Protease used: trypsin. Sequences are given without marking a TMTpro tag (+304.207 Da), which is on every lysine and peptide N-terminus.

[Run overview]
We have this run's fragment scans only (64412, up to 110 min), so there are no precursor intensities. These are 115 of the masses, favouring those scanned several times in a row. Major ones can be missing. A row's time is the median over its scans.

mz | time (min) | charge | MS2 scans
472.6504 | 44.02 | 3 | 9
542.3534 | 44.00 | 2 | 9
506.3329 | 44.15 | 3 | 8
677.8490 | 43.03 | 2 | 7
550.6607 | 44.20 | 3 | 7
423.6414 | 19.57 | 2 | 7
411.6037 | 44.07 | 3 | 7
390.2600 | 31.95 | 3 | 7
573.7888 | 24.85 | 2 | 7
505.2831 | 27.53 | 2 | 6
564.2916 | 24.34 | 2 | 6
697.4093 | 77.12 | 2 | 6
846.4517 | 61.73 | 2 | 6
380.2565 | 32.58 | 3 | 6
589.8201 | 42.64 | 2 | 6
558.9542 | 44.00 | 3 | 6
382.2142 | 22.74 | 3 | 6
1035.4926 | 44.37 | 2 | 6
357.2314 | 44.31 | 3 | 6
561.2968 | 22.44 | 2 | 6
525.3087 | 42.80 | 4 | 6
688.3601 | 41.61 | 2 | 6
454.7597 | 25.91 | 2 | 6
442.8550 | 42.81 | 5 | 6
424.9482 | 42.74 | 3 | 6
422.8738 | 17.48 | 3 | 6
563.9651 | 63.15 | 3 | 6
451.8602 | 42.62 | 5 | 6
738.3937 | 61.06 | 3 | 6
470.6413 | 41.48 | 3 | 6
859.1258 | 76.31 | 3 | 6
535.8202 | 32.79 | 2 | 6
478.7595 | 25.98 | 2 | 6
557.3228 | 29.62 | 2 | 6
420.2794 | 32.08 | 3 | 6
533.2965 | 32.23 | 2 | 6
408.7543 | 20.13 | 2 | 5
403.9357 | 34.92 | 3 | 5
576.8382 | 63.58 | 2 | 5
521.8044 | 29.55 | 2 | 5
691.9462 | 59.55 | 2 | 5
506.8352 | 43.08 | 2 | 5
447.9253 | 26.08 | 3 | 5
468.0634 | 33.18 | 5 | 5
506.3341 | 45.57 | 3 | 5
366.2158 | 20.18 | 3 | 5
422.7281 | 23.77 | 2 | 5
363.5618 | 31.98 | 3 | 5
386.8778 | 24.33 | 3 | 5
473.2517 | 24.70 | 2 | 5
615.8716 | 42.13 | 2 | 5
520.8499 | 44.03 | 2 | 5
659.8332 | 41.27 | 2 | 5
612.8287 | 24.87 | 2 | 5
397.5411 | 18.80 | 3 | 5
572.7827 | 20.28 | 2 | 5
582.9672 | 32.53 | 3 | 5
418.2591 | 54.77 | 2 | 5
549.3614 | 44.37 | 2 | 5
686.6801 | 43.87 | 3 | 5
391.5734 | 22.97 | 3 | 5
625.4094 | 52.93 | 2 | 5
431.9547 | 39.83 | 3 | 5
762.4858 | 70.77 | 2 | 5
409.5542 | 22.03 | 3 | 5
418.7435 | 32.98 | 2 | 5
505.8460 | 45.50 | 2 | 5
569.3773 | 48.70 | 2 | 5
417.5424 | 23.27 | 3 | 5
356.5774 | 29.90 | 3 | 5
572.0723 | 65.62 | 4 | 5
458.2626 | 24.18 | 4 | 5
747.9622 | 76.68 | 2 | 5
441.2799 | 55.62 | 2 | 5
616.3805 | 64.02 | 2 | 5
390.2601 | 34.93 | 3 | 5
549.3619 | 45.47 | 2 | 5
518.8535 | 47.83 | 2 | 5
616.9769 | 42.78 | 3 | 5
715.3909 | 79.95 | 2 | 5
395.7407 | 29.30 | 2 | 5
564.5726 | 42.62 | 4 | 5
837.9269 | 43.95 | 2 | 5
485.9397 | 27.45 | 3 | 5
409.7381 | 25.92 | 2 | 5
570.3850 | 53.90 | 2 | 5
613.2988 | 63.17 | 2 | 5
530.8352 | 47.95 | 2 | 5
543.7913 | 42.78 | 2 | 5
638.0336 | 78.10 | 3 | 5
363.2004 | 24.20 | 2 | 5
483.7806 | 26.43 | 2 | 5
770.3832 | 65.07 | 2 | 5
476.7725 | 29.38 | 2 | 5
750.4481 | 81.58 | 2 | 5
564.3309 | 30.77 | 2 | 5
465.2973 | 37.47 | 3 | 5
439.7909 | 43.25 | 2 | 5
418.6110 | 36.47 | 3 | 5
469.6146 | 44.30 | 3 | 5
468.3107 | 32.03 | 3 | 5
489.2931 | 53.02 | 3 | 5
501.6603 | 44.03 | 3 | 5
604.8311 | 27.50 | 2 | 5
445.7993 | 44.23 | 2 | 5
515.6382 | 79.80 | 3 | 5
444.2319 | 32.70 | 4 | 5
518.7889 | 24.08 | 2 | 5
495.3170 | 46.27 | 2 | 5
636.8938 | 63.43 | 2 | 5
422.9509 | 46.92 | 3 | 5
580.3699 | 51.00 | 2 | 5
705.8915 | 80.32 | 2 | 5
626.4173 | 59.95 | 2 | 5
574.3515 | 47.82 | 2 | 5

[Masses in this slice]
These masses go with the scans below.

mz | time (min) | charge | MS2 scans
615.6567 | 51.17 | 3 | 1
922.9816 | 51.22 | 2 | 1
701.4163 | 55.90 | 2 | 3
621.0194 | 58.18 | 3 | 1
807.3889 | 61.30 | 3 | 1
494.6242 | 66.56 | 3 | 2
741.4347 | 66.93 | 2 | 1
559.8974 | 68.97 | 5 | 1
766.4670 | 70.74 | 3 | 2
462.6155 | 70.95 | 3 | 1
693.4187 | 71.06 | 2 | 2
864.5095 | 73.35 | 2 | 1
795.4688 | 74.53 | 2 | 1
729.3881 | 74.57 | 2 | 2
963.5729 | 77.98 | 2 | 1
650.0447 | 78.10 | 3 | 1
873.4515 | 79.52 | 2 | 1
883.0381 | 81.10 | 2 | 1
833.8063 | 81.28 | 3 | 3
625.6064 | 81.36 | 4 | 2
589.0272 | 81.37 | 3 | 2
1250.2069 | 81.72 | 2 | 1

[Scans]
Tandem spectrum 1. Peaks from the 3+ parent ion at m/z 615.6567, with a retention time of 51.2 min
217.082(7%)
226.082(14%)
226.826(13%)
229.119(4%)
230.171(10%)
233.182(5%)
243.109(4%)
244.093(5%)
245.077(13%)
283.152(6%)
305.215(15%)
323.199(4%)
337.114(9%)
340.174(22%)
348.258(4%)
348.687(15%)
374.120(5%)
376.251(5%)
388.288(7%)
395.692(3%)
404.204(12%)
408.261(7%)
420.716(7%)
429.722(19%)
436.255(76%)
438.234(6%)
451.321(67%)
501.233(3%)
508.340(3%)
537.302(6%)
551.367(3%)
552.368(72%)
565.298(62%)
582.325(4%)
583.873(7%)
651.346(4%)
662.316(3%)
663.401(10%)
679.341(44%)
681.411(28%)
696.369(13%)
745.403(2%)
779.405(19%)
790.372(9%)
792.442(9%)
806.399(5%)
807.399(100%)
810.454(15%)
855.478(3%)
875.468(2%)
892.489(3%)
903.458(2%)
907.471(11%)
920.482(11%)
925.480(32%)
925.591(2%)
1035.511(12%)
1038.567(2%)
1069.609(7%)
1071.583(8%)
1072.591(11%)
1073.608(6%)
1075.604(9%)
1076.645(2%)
Candidate: MENQIDEETK (prob. 99%)
Ions assigned: y1 (451.321); y2 (552.368); y3 (681.411); y4 (810.454); y5 (925.480); y6 (1038.567); b1 (436.255); b2 (565.298); b3 (679.341); b4 (807.399); b5 (920.482); b6 (1035.511); y3-H2O (663.401); y4-H2O (792.442); y5-H2O (907.471); b3-NH3 (662.316); b4-NH3 (790.372); b5-NH3 (903.458); a1 (408.261); a2 (537.302); a3 (651.346); a4 (779.405); a5 (892.489); internal DE-CO (217.082); internal EN-H2O (226.082); internal ID (229.119); internal NQ (243.109); internal EN (244.093); internal DE (245.077); internal DEE (374.120); whole tag (305.215)

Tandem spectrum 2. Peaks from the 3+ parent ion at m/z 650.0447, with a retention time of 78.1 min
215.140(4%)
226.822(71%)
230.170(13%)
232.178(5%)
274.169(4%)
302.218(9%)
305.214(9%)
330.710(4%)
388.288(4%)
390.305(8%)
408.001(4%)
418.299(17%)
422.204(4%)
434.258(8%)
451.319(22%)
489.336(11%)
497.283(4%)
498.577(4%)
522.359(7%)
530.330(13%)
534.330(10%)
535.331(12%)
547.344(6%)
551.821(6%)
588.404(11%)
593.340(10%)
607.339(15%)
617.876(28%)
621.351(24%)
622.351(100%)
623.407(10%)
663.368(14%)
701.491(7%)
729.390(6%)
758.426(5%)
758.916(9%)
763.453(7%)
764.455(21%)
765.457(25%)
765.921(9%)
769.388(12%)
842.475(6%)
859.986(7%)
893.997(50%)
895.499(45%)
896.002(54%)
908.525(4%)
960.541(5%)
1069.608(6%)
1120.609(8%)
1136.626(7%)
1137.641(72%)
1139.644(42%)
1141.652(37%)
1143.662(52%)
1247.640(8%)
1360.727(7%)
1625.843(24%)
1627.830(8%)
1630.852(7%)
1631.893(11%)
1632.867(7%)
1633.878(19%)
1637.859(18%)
Candidate: IAVIGLTTDDTAK plus a sodium ion in place of a proton (+21.982 Da), site not determined (prob. 40%)
Ions assigned: y1 (451.319); y2 (522.359); y3 (623.407); y9 (1247.640); y10 (1360.727); y12²⁺ (765.921); b1 (418.299); b2 (489.336); b3 (588.404); b4 (701.491); a1 (390.305); whole tag (305.214)

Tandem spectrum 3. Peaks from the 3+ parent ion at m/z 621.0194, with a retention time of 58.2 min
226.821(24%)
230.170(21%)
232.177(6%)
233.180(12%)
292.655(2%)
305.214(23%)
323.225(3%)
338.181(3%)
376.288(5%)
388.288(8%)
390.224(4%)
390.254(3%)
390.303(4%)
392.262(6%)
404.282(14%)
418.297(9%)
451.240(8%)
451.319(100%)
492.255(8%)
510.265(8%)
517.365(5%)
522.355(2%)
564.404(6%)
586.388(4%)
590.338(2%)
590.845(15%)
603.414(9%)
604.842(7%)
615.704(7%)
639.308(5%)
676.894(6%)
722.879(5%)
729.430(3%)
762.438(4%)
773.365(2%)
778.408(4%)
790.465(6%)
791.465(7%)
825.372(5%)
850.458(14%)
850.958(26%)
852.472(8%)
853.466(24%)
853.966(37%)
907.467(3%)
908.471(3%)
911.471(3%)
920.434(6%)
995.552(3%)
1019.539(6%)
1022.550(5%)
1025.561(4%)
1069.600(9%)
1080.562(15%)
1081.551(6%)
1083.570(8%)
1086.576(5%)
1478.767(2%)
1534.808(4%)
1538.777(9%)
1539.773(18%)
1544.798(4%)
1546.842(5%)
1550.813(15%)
Candidate: IWKGEEATYR (prob. 90%)
Ions assigned: y2 (338.181); y4 (510.265); y5 (639.308); y7 (825.372); b1 (418.297); b8²⁺ (762.438); y4-H2O (492.255); a1 (390.303); whole tag (305.214)

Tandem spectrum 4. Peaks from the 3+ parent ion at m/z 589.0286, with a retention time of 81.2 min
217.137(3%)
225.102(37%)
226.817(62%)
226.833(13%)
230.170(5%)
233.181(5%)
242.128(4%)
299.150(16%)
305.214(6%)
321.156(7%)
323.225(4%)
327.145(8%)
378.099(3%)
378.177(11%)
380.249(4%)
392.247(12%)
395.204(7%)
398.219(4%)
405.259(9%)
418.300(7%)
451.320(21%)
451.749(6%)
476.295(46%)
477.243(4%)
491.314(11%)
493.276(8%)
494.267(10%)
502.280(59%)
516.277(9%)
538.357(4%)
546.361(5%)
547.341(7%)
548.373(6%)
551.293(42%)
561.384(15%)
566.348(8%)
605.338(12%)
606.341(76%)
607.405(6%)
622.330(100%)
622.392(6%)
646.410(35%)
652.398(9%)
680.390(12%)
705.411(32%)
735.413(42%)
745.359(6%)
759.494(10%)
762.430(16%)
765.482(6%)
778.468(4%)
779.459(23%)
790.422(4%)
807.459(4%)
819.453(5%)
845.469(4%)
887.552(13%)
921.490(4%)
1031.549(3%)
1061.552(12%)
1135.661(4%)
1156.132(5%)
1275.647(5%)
Candidate: LIDLQVVNDK (prob. 99%)
Ions assigned: y1 (451.320); y2 (566.348); y3 (680.390); y4 (779.459); b1 (418.300); b3 (646.410); b4 (759.494); b5 (887.552); y4-NH3 (762.430); whole tag (305.214)

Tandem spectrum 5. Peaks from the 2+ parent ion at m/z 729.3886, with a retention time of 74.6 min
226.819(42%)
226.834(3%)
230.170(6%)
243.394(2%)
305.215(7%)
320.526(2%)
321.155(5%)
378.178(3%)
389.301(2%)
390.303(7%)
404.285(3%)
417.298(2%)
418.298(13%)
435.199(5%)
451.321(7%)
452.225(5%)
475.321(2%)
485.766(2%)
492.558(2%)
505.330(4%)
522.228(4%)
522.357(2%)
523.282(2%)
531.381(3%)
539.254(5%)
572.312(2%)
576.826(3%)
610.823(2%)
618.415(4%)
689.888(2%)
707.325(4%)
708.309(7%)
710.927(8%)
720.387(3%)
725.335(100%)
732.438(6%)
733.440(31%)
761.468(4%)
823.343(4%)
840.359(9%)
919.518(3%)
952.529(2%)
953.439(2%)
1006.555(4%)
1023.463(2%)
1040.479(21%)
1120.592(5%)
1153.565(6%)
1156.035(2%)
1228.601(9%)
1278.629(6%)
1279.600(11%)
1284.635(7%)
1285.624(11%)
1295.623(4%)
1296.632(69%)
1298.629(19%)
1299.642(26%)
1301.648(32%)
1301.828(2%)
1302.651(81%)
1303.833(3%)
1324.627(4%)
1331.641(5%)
Candidate: LSLDWSGGYR (prob. 99%)
Ions assigned: y4 (452.225); y5 (539.254); y6 (725.335); y7 (840.359); y8 (953.439); y9 (1040.479); b1 (418.298); b2 (505.330); b3 (618.415); b4 (733.440); b5 (919.518); b6 (1006.555); b8 (1120.592); y2-NH3 (321.155); y3-NH3 (378.178); y4-NH3 (435.199); y5-NH3 (522.228); y6-H2O (707.325); y6-NH3 (708.309); y7-NH3 (823.343); a1 (390.303); prec-H2O²⁺ (720.387); whole tag (305.215)

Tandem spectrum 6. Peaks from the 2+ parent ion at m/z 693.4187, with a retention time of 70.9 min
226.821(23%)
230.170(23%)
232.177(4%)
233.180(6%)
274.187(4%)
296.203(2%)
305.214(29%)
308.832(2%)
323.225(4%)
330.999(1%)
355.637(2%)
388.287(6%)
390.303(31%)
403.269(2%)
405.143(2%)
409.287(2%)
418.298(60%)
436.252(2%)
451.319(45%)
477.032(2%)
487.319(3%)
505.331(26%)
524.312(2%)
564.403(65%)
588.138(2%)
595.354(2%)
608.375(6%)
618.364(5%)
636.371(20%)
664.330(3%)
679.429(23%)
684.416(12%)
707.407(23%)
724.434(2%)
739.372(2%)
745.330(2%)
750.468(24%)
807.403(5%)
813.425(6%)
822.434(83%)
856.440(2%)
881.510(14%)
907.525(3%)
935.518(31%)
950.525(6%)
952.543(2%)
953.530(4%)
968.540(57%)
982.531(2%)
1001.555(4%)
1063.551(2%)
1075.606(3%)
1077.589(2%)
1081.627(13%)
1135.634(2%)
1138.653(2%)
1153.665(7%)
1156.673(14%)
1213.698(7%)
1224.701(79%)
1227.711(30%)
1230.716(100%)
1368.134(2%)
Candidate: ISMADLK (prob. 99%)
Ions assigned: y1 (451.319); y2 (564.403); y3 (679.429); y4 (750.468); y5 (881.510); y6 (968.540); b1 (418.298); b2 (505.331); b3 (636.371); b4 (707.407); b5 (822.434); b6 (935.518); y6-H2O (950.525); b2-H2O (487.319); b3-H2O (618.364); a1 (390.303); a3 (608.375); a6 (907.525); prec-H2O²⁺ (684.416); internal SMAD (405.143); whole tag (305.214)

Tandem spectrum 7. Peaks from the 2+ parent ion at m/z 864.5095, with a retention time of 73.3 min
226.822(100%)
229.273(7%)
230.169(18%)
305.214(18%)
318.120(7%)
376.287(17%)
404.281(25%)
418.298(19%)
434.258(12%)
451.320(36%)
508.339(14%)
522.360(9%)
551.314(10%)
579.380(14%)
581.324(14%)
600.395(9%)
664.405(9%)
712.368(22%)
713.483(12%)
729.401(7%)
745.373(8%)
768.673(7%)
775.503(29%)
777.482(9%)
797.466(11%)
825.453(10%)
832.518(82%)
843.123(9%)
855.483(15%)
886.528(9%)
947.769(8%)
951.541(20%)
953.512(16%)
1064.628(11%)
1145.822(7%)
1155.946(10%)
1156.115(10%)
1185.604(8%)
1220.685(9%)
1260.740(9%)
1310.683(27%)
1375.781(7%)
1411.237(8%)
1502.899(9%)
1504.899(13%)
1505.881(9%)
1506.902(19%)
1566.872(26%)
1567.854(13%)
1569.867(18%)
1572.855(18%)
Candidate: VM[+15.9949]LLGSGELGK (prob. 90%)
Ions assigned: y1 (451.320); y2 (508.339); y7 (951.541); y8 (1064.628); b1 (404.281); b2 (551.314); b3 (664.405); b4 (777.482); b9 (1220.685); y10-CH4SO (1260.740); b4-CH4SO (713.483); a1 (376.287); prec-CH4SO²⁺ (832.518); whole tag (305.214)

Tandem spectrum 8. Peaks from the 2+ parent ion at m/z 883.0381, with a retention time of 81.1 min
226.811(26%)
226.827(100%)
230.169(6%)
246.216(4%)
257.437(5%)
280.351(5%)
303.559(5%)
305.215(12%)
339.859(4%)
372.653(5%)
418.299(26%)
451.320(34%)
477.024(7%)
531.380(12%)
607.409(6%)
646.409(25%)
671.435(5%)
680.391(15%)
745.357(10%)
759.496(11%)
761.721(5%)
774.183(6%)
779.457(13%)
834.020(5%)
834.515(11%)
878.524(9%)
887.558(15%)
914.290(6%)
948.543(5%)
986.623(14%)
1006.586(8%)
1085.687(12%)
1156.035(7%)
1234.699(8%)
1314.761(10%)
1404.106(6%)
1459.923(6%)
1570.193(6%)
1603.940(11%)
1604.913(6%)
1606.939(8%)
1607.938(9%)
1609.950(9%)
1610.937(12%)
Same neutral mass as scan 4, at another charge and at about the same time. The peaks in common include that scan's b1, b3, b4, b5, y1, y3 and y4.
Candidate: LIDLQVVNDK (prob. 99%)
Ions assigned: y1 (451.320); y3 (680.391); y4 (779.457); y5 (878.524); y6 (1006.586); y8 (1234.699); b1 (418.299); b2 (531.380); b3 (646.409); b4 (759.496); b5 (887.558); b6 (986.623); b7 (1085.687); b9 (1314.761); whole tag (305.215)

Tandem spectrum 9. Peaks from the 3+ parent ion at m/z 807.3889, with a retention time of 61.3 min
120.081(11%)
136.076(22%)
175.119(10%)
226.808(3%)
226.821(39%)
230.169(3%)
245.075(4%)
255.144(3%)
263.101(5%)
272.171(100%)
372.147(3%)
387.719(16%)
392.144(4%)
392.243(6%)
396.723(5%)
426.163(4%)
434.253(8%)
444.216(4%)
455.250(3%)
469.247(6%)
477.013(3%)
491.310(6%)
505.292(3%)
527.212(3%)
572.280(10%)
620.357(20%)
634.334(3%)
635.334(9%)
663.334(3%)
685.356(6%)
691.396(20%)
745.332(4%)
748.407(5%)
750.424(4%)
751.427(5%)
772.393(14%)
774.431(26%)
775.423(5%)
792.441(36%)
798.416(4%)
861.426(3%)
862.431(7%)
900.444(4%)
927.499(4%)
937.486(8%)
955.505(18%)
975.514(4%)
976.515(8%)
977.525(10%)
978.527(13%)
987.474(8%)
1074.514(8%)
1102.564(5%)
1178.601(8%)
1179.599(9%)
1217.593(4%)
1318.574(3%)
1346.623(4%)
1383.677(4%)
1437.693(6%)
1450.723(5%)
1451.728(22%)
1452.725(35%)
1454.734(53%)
Candidate: SVEATYFDESSQSIQGDPR (prob. 99%)
Ions assigned: y1 (175.119); y2 (272.171); y4 (444.216); y5 (572.280); y6 (685.356); y7 (772.393); y8 (900.444); y9 (987.474); y10 (1074.514); y12 (1318.574); b1 (392.243); b2 (491.310); b3 (620.357); b4 (691.396); b5 (792.441); b6 (955.505); b7 (1102.564); b8 (1217.593); b9 (1346.623); y2-NH3 (255.144); b5-H2O (774.431); b6-H2O (937.486); a6 (927.499); internal DE (245.075); internal FD (263.101); internal FDE (392.144); internal YFD (426.163); internal TYFD (527.212); imm F (120.081); imm Y (136.076)

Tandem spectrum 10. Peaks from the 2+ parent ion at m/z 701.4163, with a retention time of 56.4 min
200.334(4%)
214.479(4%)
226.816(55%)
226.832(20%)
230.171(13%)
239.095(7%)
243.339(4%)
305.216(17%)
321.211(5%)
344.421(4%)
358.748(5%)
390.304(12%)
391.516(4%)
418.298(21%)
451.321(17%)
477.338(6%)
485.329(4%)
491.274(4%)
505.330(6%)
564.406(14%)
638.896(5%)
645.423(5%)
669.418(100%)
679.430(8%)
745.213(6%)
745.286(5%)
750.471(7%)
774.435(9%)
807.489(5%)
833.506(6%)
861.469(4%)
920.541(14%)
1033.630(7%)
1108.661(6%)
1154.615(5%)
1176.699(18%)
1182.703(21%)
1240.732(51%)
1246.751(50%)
Compared with scan 6, the neutral mass is about 16.00 Da heavier. Recurring here: that scan's b1, b2, y1, y2, y3 and y4.
Candidate: ISM[+15.9949]ADLK (prob. 99%)
Ions assigned: y1 (451.321); y2 (564.406); y3 (679.430); y4 (750.471); b1 (418.298); b2 (505.330); y5-CH4SO (833.506); y6-CH4SO (920.541); b5-CH4SO (774.435); a1 (390.304); a2 (477.338); prec-CH4SO²⁺ (669.418); whole tag (305.216)

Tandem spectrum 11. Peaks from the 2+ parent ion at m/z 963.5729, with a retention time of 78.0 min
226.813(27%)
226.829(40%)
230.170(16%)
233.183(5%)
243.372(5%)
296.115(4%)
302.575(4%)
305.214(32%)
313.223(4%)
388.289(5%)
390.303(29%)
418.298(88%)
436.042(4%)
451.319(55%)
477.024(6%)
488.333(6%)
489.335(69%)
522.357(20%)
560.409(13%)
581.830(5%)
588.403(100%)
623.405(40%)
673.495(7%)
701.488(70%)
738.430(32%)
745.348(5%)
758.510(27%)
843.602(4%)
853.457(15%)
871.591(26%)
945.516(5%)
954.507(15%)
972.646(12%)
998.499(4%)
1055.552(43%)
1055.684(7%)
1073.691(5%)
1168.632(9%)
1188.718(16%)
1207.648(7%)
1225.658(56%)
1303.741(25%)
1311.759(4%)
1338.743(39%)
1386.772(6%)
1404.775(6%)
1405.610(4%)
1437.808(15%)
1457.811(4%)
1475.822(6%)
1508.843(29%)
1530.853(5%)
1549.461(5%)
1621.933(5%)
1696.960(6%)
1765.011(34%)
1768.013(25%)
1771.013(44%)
Candidate: IAVIGLTTDDTAK (prob. 65%); IAVLGLTTDDTAK (prob. 35%)
Ions assigned (best match): y1 (451.319); y2 (522.357); y3 (623.405); y4 (738.430); y5 (853.457); y6 (954.507); y7 (1055.552); y8 (1168.632); y9 (1225.658); y10 (1338.743); y11 (1437.808); y12 (1508.843); b1 (418.298); b2 (489.335); b3 (588.403); b4 (701.488); b5 (758.510); b6 (871.591); b7 (972.646); b8 (1073.691); b9 (1188.718); b10 (1303.741); b12 (1475.822); y9-H2O (1207.648); b8-H2O (1055.684); b11-H2O (1386.772); b12-H2O (1457.811); a1 (390.303); a3 (560.409); a4 (673.495); a6 (843.602); whole tag (305.214)

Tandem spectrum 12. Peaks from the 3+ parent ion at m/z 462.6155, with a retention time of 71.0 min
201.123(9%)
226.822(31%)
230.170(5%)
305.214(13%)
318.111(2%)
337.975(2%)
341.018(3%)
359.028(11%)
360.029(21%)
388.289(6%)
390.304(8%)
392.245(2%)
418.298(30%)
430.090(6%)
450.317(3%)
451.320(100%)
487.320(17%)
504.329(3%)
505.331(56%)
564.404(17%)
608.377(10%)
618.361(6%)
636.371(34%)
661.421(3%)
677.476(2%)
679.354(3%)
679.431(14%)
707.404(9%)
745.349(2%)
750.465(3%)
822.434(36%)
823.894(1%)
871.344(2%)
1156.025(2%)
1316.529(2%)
Same neutral mass as scan 6, in a different charge state and at about the same time. Shared peaks include that scan's b2, b3, b4, b5, y1, y2, y3 and y4.
Candidate: ISMADLK (prob. 99%)
Ions assigned: y1 (451.320); y2 (564.404); y3 (679.431); y4 (750.465); b1 (418.298); b2 (505.331); b3 (636.371); b4 (707.404); b5 (822.434); y3-H2O (661.421); b2-H2O (487.320); b3-H2O (618.361); a1 (390.304); a3 (608.377); internal MAD (318.111); whole tag (305.214)

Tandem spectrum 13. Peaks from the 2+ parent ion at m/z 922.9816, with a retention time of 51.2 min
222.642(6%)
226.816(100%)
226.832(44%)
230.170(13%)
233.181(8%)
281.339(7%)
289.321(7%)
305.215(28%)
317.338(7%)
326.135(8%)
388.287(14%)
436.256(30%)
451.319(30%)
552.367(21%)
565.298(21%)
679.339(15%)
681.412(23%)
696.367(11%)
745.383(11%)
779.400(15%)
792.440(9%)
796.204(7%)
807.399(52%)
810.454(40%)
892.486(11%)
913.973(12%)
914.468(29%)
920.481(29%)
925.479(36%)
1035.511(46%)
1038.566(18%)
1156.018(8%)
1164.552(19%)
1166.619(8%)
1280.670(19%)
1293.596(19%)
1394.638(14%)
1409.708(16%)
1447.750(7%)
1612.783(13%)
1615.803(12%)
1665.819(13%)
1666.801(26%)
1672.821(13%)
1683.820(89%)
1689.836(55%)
The same neutral mass as scan 1, in a different charge state and at about the same time. Shared peaks include that scan's b5, b6, y1, y2, y3, y4, y5 and y6.
Candidate: MENQIDEETK (prob. 99%)
Ions assigned: y1 (451.319); y2 (552.367); y3 (681.412); y4 (810.454); y5 (925.479); y6 (1038.566); y7 (1166.619); y8 (1280.670); y9 (1409.708); b1 (436.256); b2 (565.298); b3 (679.339); b4 (807.399); b5 (920.481); b6 (1035.511); b7 (1164.552); b8 (1293.596); b9 (1394.638); y4-H2O (792.440); a4 (779.400); a5 (892.486); prec-H2O²⁺ (913.973); prec-NH3²⁺ (914.468); whole tag (305.215)

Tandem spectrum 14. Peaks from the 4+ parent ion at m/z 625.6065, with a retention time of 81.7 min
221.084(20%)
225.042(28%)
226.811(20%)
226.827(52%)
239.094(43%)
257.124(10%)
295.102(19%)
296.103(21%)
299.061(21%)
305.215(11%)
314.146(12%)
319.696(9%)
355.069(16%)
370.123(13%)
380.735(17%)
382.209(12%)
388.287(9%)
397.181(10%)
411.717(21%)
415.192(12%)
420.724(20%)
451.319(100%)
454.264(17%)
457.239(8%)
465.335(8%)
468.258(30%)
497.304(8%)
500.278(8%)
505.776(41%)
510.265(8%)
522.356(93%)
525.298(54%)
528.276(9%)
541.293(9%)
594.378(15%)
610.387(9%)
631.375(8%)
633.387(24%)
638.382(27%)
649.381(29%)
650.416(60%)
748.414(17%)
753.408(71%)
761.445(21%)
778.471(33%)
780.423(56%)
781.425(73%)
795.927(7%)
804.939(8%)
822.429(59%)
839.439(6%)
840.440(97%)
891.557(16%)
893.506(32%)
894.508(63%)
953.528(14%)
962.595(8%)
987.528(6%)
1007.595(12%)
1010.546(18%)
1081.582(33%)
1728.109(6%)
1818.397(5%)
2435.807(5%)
Candidate: GYIN[+0.9840]SLGALTGGQALQQAK (prob. 99%)
Ions assigned: y1 (451.319); y2 (522.356); y3 (650.416); y4 (778.471); y5 (891.557); y6 (962.595); b2 (525.298); b3 (638.382); b4 (753.408); b5 (840.440); b6 (953.528); b7 (1010.546); b8 (1081.582); y3-NH3 (633.387); y4-NH3 (761.445); b5-H2O (822.429); a2 (497.304); a3 (610.387); internal QQ (257.124); internal GGQA (314.146); whole tag (305.215)

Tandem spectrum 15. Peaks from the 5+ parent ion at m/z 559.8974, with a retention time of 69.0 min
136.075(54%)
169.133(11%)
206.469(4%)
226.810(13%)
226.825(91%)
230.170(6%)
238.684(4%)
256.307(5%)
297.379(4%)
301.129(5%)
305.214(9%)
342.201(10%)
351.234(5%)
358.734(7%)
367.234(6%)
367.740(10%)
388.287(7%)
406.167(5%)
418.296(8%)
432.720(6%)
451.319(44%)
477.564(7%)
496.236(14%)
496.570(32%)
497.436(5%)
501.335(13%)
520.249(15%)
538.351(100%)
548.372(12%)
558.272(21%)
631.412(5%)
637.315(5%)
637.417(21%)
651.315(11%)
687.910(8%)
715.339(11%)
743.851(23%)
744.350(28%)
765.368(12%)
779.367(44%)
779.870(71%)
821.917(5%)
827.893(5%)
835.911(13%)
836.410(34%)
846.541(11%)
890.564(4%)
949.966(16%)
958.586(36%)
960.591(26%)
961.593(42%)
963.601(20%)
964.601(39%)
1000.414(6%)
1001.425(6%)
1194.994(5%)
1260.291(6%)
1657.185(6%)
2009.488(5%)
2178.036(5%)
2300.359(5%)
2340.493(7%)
Candidate: MYQHHNWQGALLDYPVSK (prob. 99%)
Ions assigned: y1 (451.319); y2 (538.351); y3 (637.417); y4²⁺ (367.740); b4²⁺ (432.720); b6²⁺ (558.272); b7²⁺ (651.315); b8²⁺ (715.339); b9²⁺ (743.851); b9³⁺ (496.236); b10²⁺ (779.367); b11²⁺ (835.911); b13²⁺ (949.966); y4-H2O²⁺ (358.734); internal LLD (342.201); imm Y (136.075); whole tag (305.214); b9²⁺ 13C (744.350); b10²⁺ 13C (779.870)

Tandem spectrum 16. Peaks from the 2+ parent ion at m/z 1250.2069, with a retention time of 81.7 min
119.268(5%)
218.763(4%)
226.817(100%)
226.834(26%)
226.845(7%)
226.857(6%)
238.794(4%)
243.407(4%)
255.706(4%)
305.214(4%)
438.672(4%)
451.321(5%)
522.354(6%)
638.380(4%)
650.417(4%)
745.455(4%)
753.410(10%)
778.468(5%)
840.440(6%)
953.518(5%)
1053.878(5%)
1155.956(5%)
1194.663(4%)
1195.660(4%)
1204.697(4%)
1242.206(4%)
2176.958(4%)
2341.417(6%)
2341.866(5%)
Same neutral mass as scan 14, in a different charge state and at about the same time. Shared peaks include scan 14's b3, b4, b5, b6, y1, y2, y3 and y4.
Candidate: GYIN[+0.9840]SLGALTGGQALQQAK (prob. 99%)
Ions assigned: y1 (451.321); y2 (522.354); y3 (650.417); y4 (778.468); y9 (1204.697); b3 (638.380); b4 (753.410); b5 (840.440); b6 (953.518); b9 (1194.663); whole tag (305.214); b9 13C (1195.660)

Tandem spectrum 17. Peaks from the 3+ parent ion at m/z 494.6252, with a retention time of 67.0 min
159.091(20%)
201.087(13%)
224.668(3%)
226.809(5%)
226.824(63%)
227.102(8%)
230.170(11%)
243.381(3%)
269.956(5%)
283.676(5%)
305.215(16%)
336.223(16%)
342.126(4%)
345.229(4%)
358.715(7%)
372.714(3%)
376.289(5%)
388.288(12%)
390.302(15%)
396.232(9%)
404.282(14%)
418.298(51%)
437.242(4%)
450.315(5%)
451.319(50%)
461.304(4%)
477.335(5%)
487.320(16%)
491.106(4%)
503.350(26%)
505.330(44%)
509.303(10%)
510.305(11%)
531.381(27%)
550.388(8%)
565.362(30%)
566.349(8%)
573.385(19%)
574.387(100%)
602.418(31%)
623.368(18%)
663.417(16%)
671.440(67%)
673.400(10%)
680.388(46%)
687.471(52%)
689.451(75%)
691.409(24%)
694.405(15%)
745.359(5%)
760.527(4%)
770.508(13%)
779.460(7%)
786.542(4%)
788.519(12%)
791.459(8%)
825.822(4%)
Candidate: LSWPENK (prob. 99%)
Ions assigned: y1 (451.319); y2 (565.362); y3 (694.405); y4 (791.459); y4²⁺ (396.232); b1 (418.298); b2 (505.330); b3 (691.409); b2-H2O (487.320); b3-H2O (673.400); a1 (390.302); a2 (477.335); a3 (663.417); imm W (159.091); whole tag (305.215)

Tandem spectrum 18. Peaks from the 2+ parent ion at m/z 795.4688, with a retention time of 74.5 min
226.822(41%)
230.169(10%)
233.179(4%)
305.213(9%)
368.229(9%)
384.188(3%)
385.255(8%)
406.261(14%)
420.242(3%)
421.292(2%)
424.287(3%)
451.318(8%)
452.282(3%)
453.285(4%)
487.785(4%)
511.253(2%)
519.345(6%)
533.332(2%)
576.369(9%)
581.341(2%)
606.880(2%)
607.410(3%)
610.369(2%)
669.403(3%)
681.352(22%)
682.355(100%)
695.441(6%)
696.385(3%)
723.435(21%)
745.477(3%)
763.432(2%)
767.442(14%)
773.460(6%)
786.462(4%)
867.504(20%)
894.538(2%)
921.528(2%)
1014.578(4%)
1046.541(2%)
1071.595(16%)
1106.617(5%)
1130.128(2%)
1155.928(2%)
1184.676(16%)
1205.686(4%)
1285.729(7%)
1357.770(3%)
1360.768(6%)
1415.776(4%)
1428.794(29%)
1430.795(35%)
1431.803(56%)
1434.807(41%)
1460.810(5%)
Candidate: TIGFPTANVPLR (prob. 99%)
Ions assigned: y3 (385.255); y6 (669.403); y8 (867.504); y9 (1014.578); y10 (1071.595); y11 (1184.676); b1 (406.261); b2 (519.345); b3 (576.369); b4 (723.435); b6 (921.528); b8 (1106.617); b9 (1205.686); y3-NH3 (368.229); y5-NH3 (581.341); a4 (695.441); prec-H2O²⁺ (786.462); internal PTAN (384.188); whole tag (305.213)

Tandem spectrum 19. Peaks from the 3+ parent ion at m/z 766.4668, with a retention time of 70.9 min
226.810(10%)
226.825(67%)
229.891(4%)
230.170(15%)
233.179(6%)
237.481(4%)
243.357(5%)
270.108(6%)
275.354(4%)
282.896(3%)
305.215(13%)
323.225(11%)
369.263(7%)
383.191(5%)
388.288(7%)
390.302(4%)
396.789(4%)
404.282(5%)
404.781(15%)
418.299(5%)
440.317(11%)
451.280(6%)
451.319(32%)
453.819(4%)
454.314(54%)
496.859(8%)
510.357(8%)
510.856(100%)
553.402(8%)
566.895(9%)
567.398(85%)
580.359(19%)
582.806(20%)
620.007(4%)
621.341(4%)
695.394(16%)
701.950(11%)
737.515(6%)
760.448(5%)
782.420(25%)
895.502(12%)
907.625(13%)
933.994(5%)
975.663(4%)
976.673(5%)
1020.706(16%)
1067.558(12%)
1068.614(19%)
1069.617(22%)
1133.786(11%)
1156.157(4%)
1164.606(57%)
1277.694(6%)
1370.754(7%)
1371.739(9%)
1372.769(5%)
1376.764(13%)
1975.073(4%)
Candidate: KAVLLPGDLSDEK (prob. 99%)
Ions assigned: y1 (451.319); y2 (580.359); y3 (695.394); y4 (782.420); y5 (895.502); y7 (1067.558); y8 (1164.606); y8²⁺ (582.806); y9 (1277.694); b1 (737.515); b1²⁺ (369.263); b2²⁺ (404.781); b3 (907.625); b3²⁺ (454.314); b4 (1020.706); b4²⁺ (510.856); b5 (1133.786); b5²⁺ (567.398); b8²⁺ (701.950); y10-H2O (1372.769); internal PGD (270.108); internal LPGD (383.191); whole tag (305.215)

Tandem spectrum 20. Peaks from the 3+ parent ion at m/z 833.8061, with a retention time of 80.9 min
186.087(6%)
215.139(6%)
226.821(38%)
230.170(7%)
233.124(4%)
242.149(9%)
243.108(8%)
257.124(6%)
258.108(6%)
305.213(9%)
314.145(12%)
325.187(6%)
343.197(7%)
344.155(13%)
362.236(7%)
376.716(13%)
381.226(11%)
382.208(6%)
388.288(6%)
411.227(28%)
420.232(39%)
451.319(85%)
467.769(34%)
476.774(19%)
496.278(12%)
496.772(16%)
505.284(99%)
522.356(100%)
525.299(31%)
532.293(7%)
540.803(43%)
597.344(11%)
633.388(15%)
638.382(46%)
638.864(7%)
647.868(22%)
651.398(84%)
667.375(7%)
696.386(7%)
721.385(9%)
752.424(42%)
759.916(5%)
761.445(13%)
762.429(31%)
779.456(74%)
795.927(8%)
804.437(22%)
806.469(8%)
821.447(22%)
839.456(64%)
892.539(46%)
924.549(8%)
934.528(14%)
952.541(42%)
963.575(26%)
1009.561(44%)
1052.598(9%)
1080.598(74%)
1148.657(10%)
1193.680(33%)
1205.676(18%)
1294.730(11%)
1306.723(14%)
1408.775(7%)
The same neutral mass as scan 14, in a different charge state. A modification may sit on another residue here, which would move the fragments between the two sites. Recurring here: scan 14's b2, b3, y1 and y2.
Candidate: GYINSLGALTGGQALQQ[+0.9840]AK (prob. 99%)
Ions assigned: y1 (451.319); y2 (522.356); y3 (651.398); y4 (779.456); y5 (892.539); y6 (963.575); y8 (1148.657); y9 (1205.676); y10 (1306.723); b1 (362.236); b2 (525.299); b3 (638.382); b4 (752.424); b5 (839.456); b6 (952.541); b7 (1009.561); b8 (1080.598); b9 (1193.680); b10 (1294.730); b12 (1408.775); y3-H2O (633.388); y4-H2O (761.445); y4-NH3 (762.429); b5-H2O (821.447); b6-H2O (934.528); a6 (924.549); a8 (1052.598); internal GQ (186.087); internal LT (215.139); internal LQ (242.149); internal GGQ (243.108); internal GQA (257.124); internal QQ[+0.9840] (258.108); internal GGQA (314.145); internal GALT (343.197); internal TGGQ (344.155); whole tag (305.213)

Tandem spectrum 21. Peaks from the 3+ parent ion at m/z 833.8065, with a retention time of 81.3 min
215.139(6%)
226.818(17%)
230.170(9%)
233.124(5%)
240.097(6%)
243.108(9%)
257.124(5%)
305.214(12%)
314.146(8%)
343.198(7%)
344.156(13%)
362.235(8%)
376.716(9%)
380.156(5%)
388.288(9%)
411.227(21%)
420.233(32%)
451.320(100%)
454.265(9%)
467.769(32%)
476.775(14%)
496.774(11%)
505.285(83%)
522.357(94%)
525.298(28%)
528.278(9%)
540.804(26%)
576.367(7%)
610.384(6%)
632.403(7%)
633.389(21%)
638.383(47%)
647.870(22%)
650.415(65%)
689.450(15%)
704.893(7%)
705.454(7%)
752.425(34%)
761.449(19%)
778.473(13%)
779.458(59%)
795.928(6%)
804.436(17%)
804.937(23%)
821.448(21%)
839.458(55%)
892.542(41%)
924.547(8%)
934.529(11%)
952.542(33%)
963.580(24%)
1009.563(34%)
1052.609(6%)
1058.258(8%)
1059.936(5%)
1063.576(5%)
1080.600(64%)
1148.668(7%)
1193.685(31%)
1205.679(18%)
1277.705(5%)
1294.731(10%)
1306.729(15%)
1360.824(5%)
The same neutral mass as scan 14, at another charge and at about the same time. A modification may sit on another residue here, which would move the fragments between the two sites. The peaks in common include scan 14's b2, b3, y1, y2 and y3.
Candidate: GYINSLGALTGGQALQ[+0.9840]QAK (prob. 95%)
Ions assigned: y1 (451.320); y2 (522.357); y3 (650.415); y4 (779.458); y5 (892.542); y6 (963.580); y8 (1148.668); y9 (1205.679); y10 (1306.729); b1 (362.235); b2 (525.298); b3 (638.383); b4 (752.425); b5 (839.458); b6 (952.542); b7 (1009.563); b8 (1080.600); b9 (1193.685); b10 (1294.731); y3-H2O (632.403); y3-NH3 (633.389); y4-H2O (761.449); b5-H2O (821.448); b6-H2O (934.529); b8-NH3 (1063.576); b10-NH3 (1277.705); a3 (610.384); a6 (924.547); a8 (1052.609); internal LT (215.139); internal GGQ (243.108); internal GQA (257.124); internal GGQA (314.146); internal GALT (343.198); internal TGGQ (344.156); whole tag (305.214)

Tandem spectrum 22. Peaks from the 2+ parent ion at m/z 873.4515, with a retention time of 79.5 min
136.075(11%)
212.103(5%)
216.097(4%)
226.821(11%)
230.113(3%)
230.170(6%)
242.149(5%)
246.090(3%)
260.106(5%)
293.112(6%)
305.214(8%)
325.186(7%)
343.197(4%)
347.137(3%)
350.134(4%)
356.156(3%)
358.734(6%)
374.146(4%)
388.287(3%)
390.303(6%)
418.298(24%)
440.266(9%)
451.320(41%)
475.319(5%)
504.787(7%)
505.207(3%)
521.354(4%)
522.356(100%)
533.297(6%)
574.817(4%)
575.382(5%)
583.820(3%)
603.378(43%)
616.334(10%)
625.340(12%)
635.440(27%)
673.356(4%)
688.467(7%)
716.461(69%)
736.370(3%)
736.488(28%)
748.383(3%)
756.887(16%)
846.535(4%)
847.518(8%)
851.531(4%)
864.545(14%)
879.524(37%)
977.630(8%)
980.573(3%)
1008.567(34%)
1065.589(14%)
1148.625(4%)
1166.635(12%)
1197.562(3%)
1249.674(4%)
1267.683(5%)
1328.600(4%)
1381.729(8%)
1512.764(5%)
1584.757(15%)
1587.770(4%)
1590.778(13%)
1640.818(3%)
Candidate: LMANFESVNFNR (prob. 90%)
Ions assigned: y6 (736.370); y10 (1197.562); y11 (1328.600); b1 (418.298); a1 (390.303); a2 (521.354); whole tag (305.214)

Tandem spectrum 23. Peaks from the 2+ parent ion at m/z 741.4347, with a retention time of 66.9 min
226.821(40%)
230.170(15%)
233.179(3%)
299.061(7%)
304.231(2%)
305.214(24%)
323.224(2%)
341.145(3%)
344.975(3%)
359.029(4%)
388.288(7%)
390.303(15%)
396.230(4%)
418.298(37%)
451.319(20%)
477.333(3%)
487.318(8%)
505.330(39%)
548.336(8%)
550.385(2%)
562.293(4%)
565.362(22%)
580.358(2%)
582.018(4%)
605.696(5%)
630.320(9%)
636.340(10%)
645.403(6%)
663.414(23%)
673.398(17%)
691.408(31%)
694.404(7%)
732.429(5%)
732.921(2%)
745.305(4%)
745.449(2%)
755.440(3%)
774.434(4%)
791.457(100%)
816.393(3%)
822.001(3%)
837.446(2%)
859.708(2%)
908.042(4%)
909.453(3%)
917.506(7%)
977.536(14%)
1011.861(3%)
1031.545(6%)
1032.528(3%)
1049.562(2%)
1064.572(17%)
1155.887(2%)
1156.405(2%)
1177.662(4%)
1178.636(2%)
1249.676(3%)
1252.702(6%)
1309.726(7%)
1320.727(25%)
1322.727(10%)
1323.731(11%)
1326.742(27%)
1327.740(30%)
Same neutral mass as scan 17, at another charge and at about the same time. Shared peaks include scan 17's b1, b2, b3, y1, y2, y3, y4 and y4²⁺.
Candidate: LSWPENK (prob. 99%)
Ions assigned: y1 (451.319); y2 (565.362); y3 (694.404); y4 (791.457); y4²⁺ (396.230); y5 (977.536); y6 (1064.572); b1 (418.298); b2 (505.330); b3 (691.408); b5 (917.506); b6 (1031.545); y2-NH3 (548.336); y4-NH3 (774.434); b2-H2O (487.318); b3-H2O (673.398); a1 (390.303); a2 (477.333); a3 (663.414); prec-H2O²⁺ (732.429); prec-NH3²⁺ (732.921); internal PEN (341.145); whole tag (305.214)

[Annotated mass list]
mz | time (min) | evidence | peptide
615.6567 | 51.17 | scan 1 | MENQIDEETK
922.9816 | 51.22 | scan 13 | MENQIDEETK
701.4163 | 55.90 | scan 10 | ISM[+15.9949]ADLK
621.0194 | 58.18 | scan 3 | IWKGEEATYR
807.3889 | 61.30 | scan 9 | SVEATYFDESSQSIQGDPR
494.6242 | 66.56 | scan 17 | LSWPENK
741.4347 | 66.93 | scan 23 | LSWPENK
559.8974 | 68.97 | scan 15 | MYQHHNWQGALLDYPVSK
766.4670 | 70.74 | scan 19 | KAVLLPGDLSDEK
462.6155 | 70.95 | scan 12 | ISMADLK
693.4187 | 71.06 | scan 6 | ISMADLK
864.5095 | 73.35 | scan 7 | VM[+15.9949]LLGSGELGK
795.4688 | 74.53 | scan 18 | TIGFPTANVPLR
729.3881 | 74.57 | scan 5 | LSLDWSGGYR
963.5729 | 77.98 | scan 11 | IAVIGLTTDDTAK (I or L uncertain)
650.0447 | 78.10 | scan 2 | IAVIGLTTDDTAK plus a sodium ion in place of a proton (+21.982 Da), site not determined (only a guess)
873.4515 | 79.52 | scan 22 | LMANFESVNFNR
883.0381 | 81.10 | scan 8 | LIDLQVVNDK
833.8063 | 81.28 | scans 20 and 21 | GYINSLGALTGGQALQQ[+0.9840]AK
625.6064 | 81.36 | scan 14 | GYIN[+0.9840]SLGALTGGQALQQAK
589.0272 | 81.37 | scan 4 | LIDLQVVNDK
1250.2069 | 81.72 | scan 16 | GYIN[+0.9840]SLGALTGGQALQQAK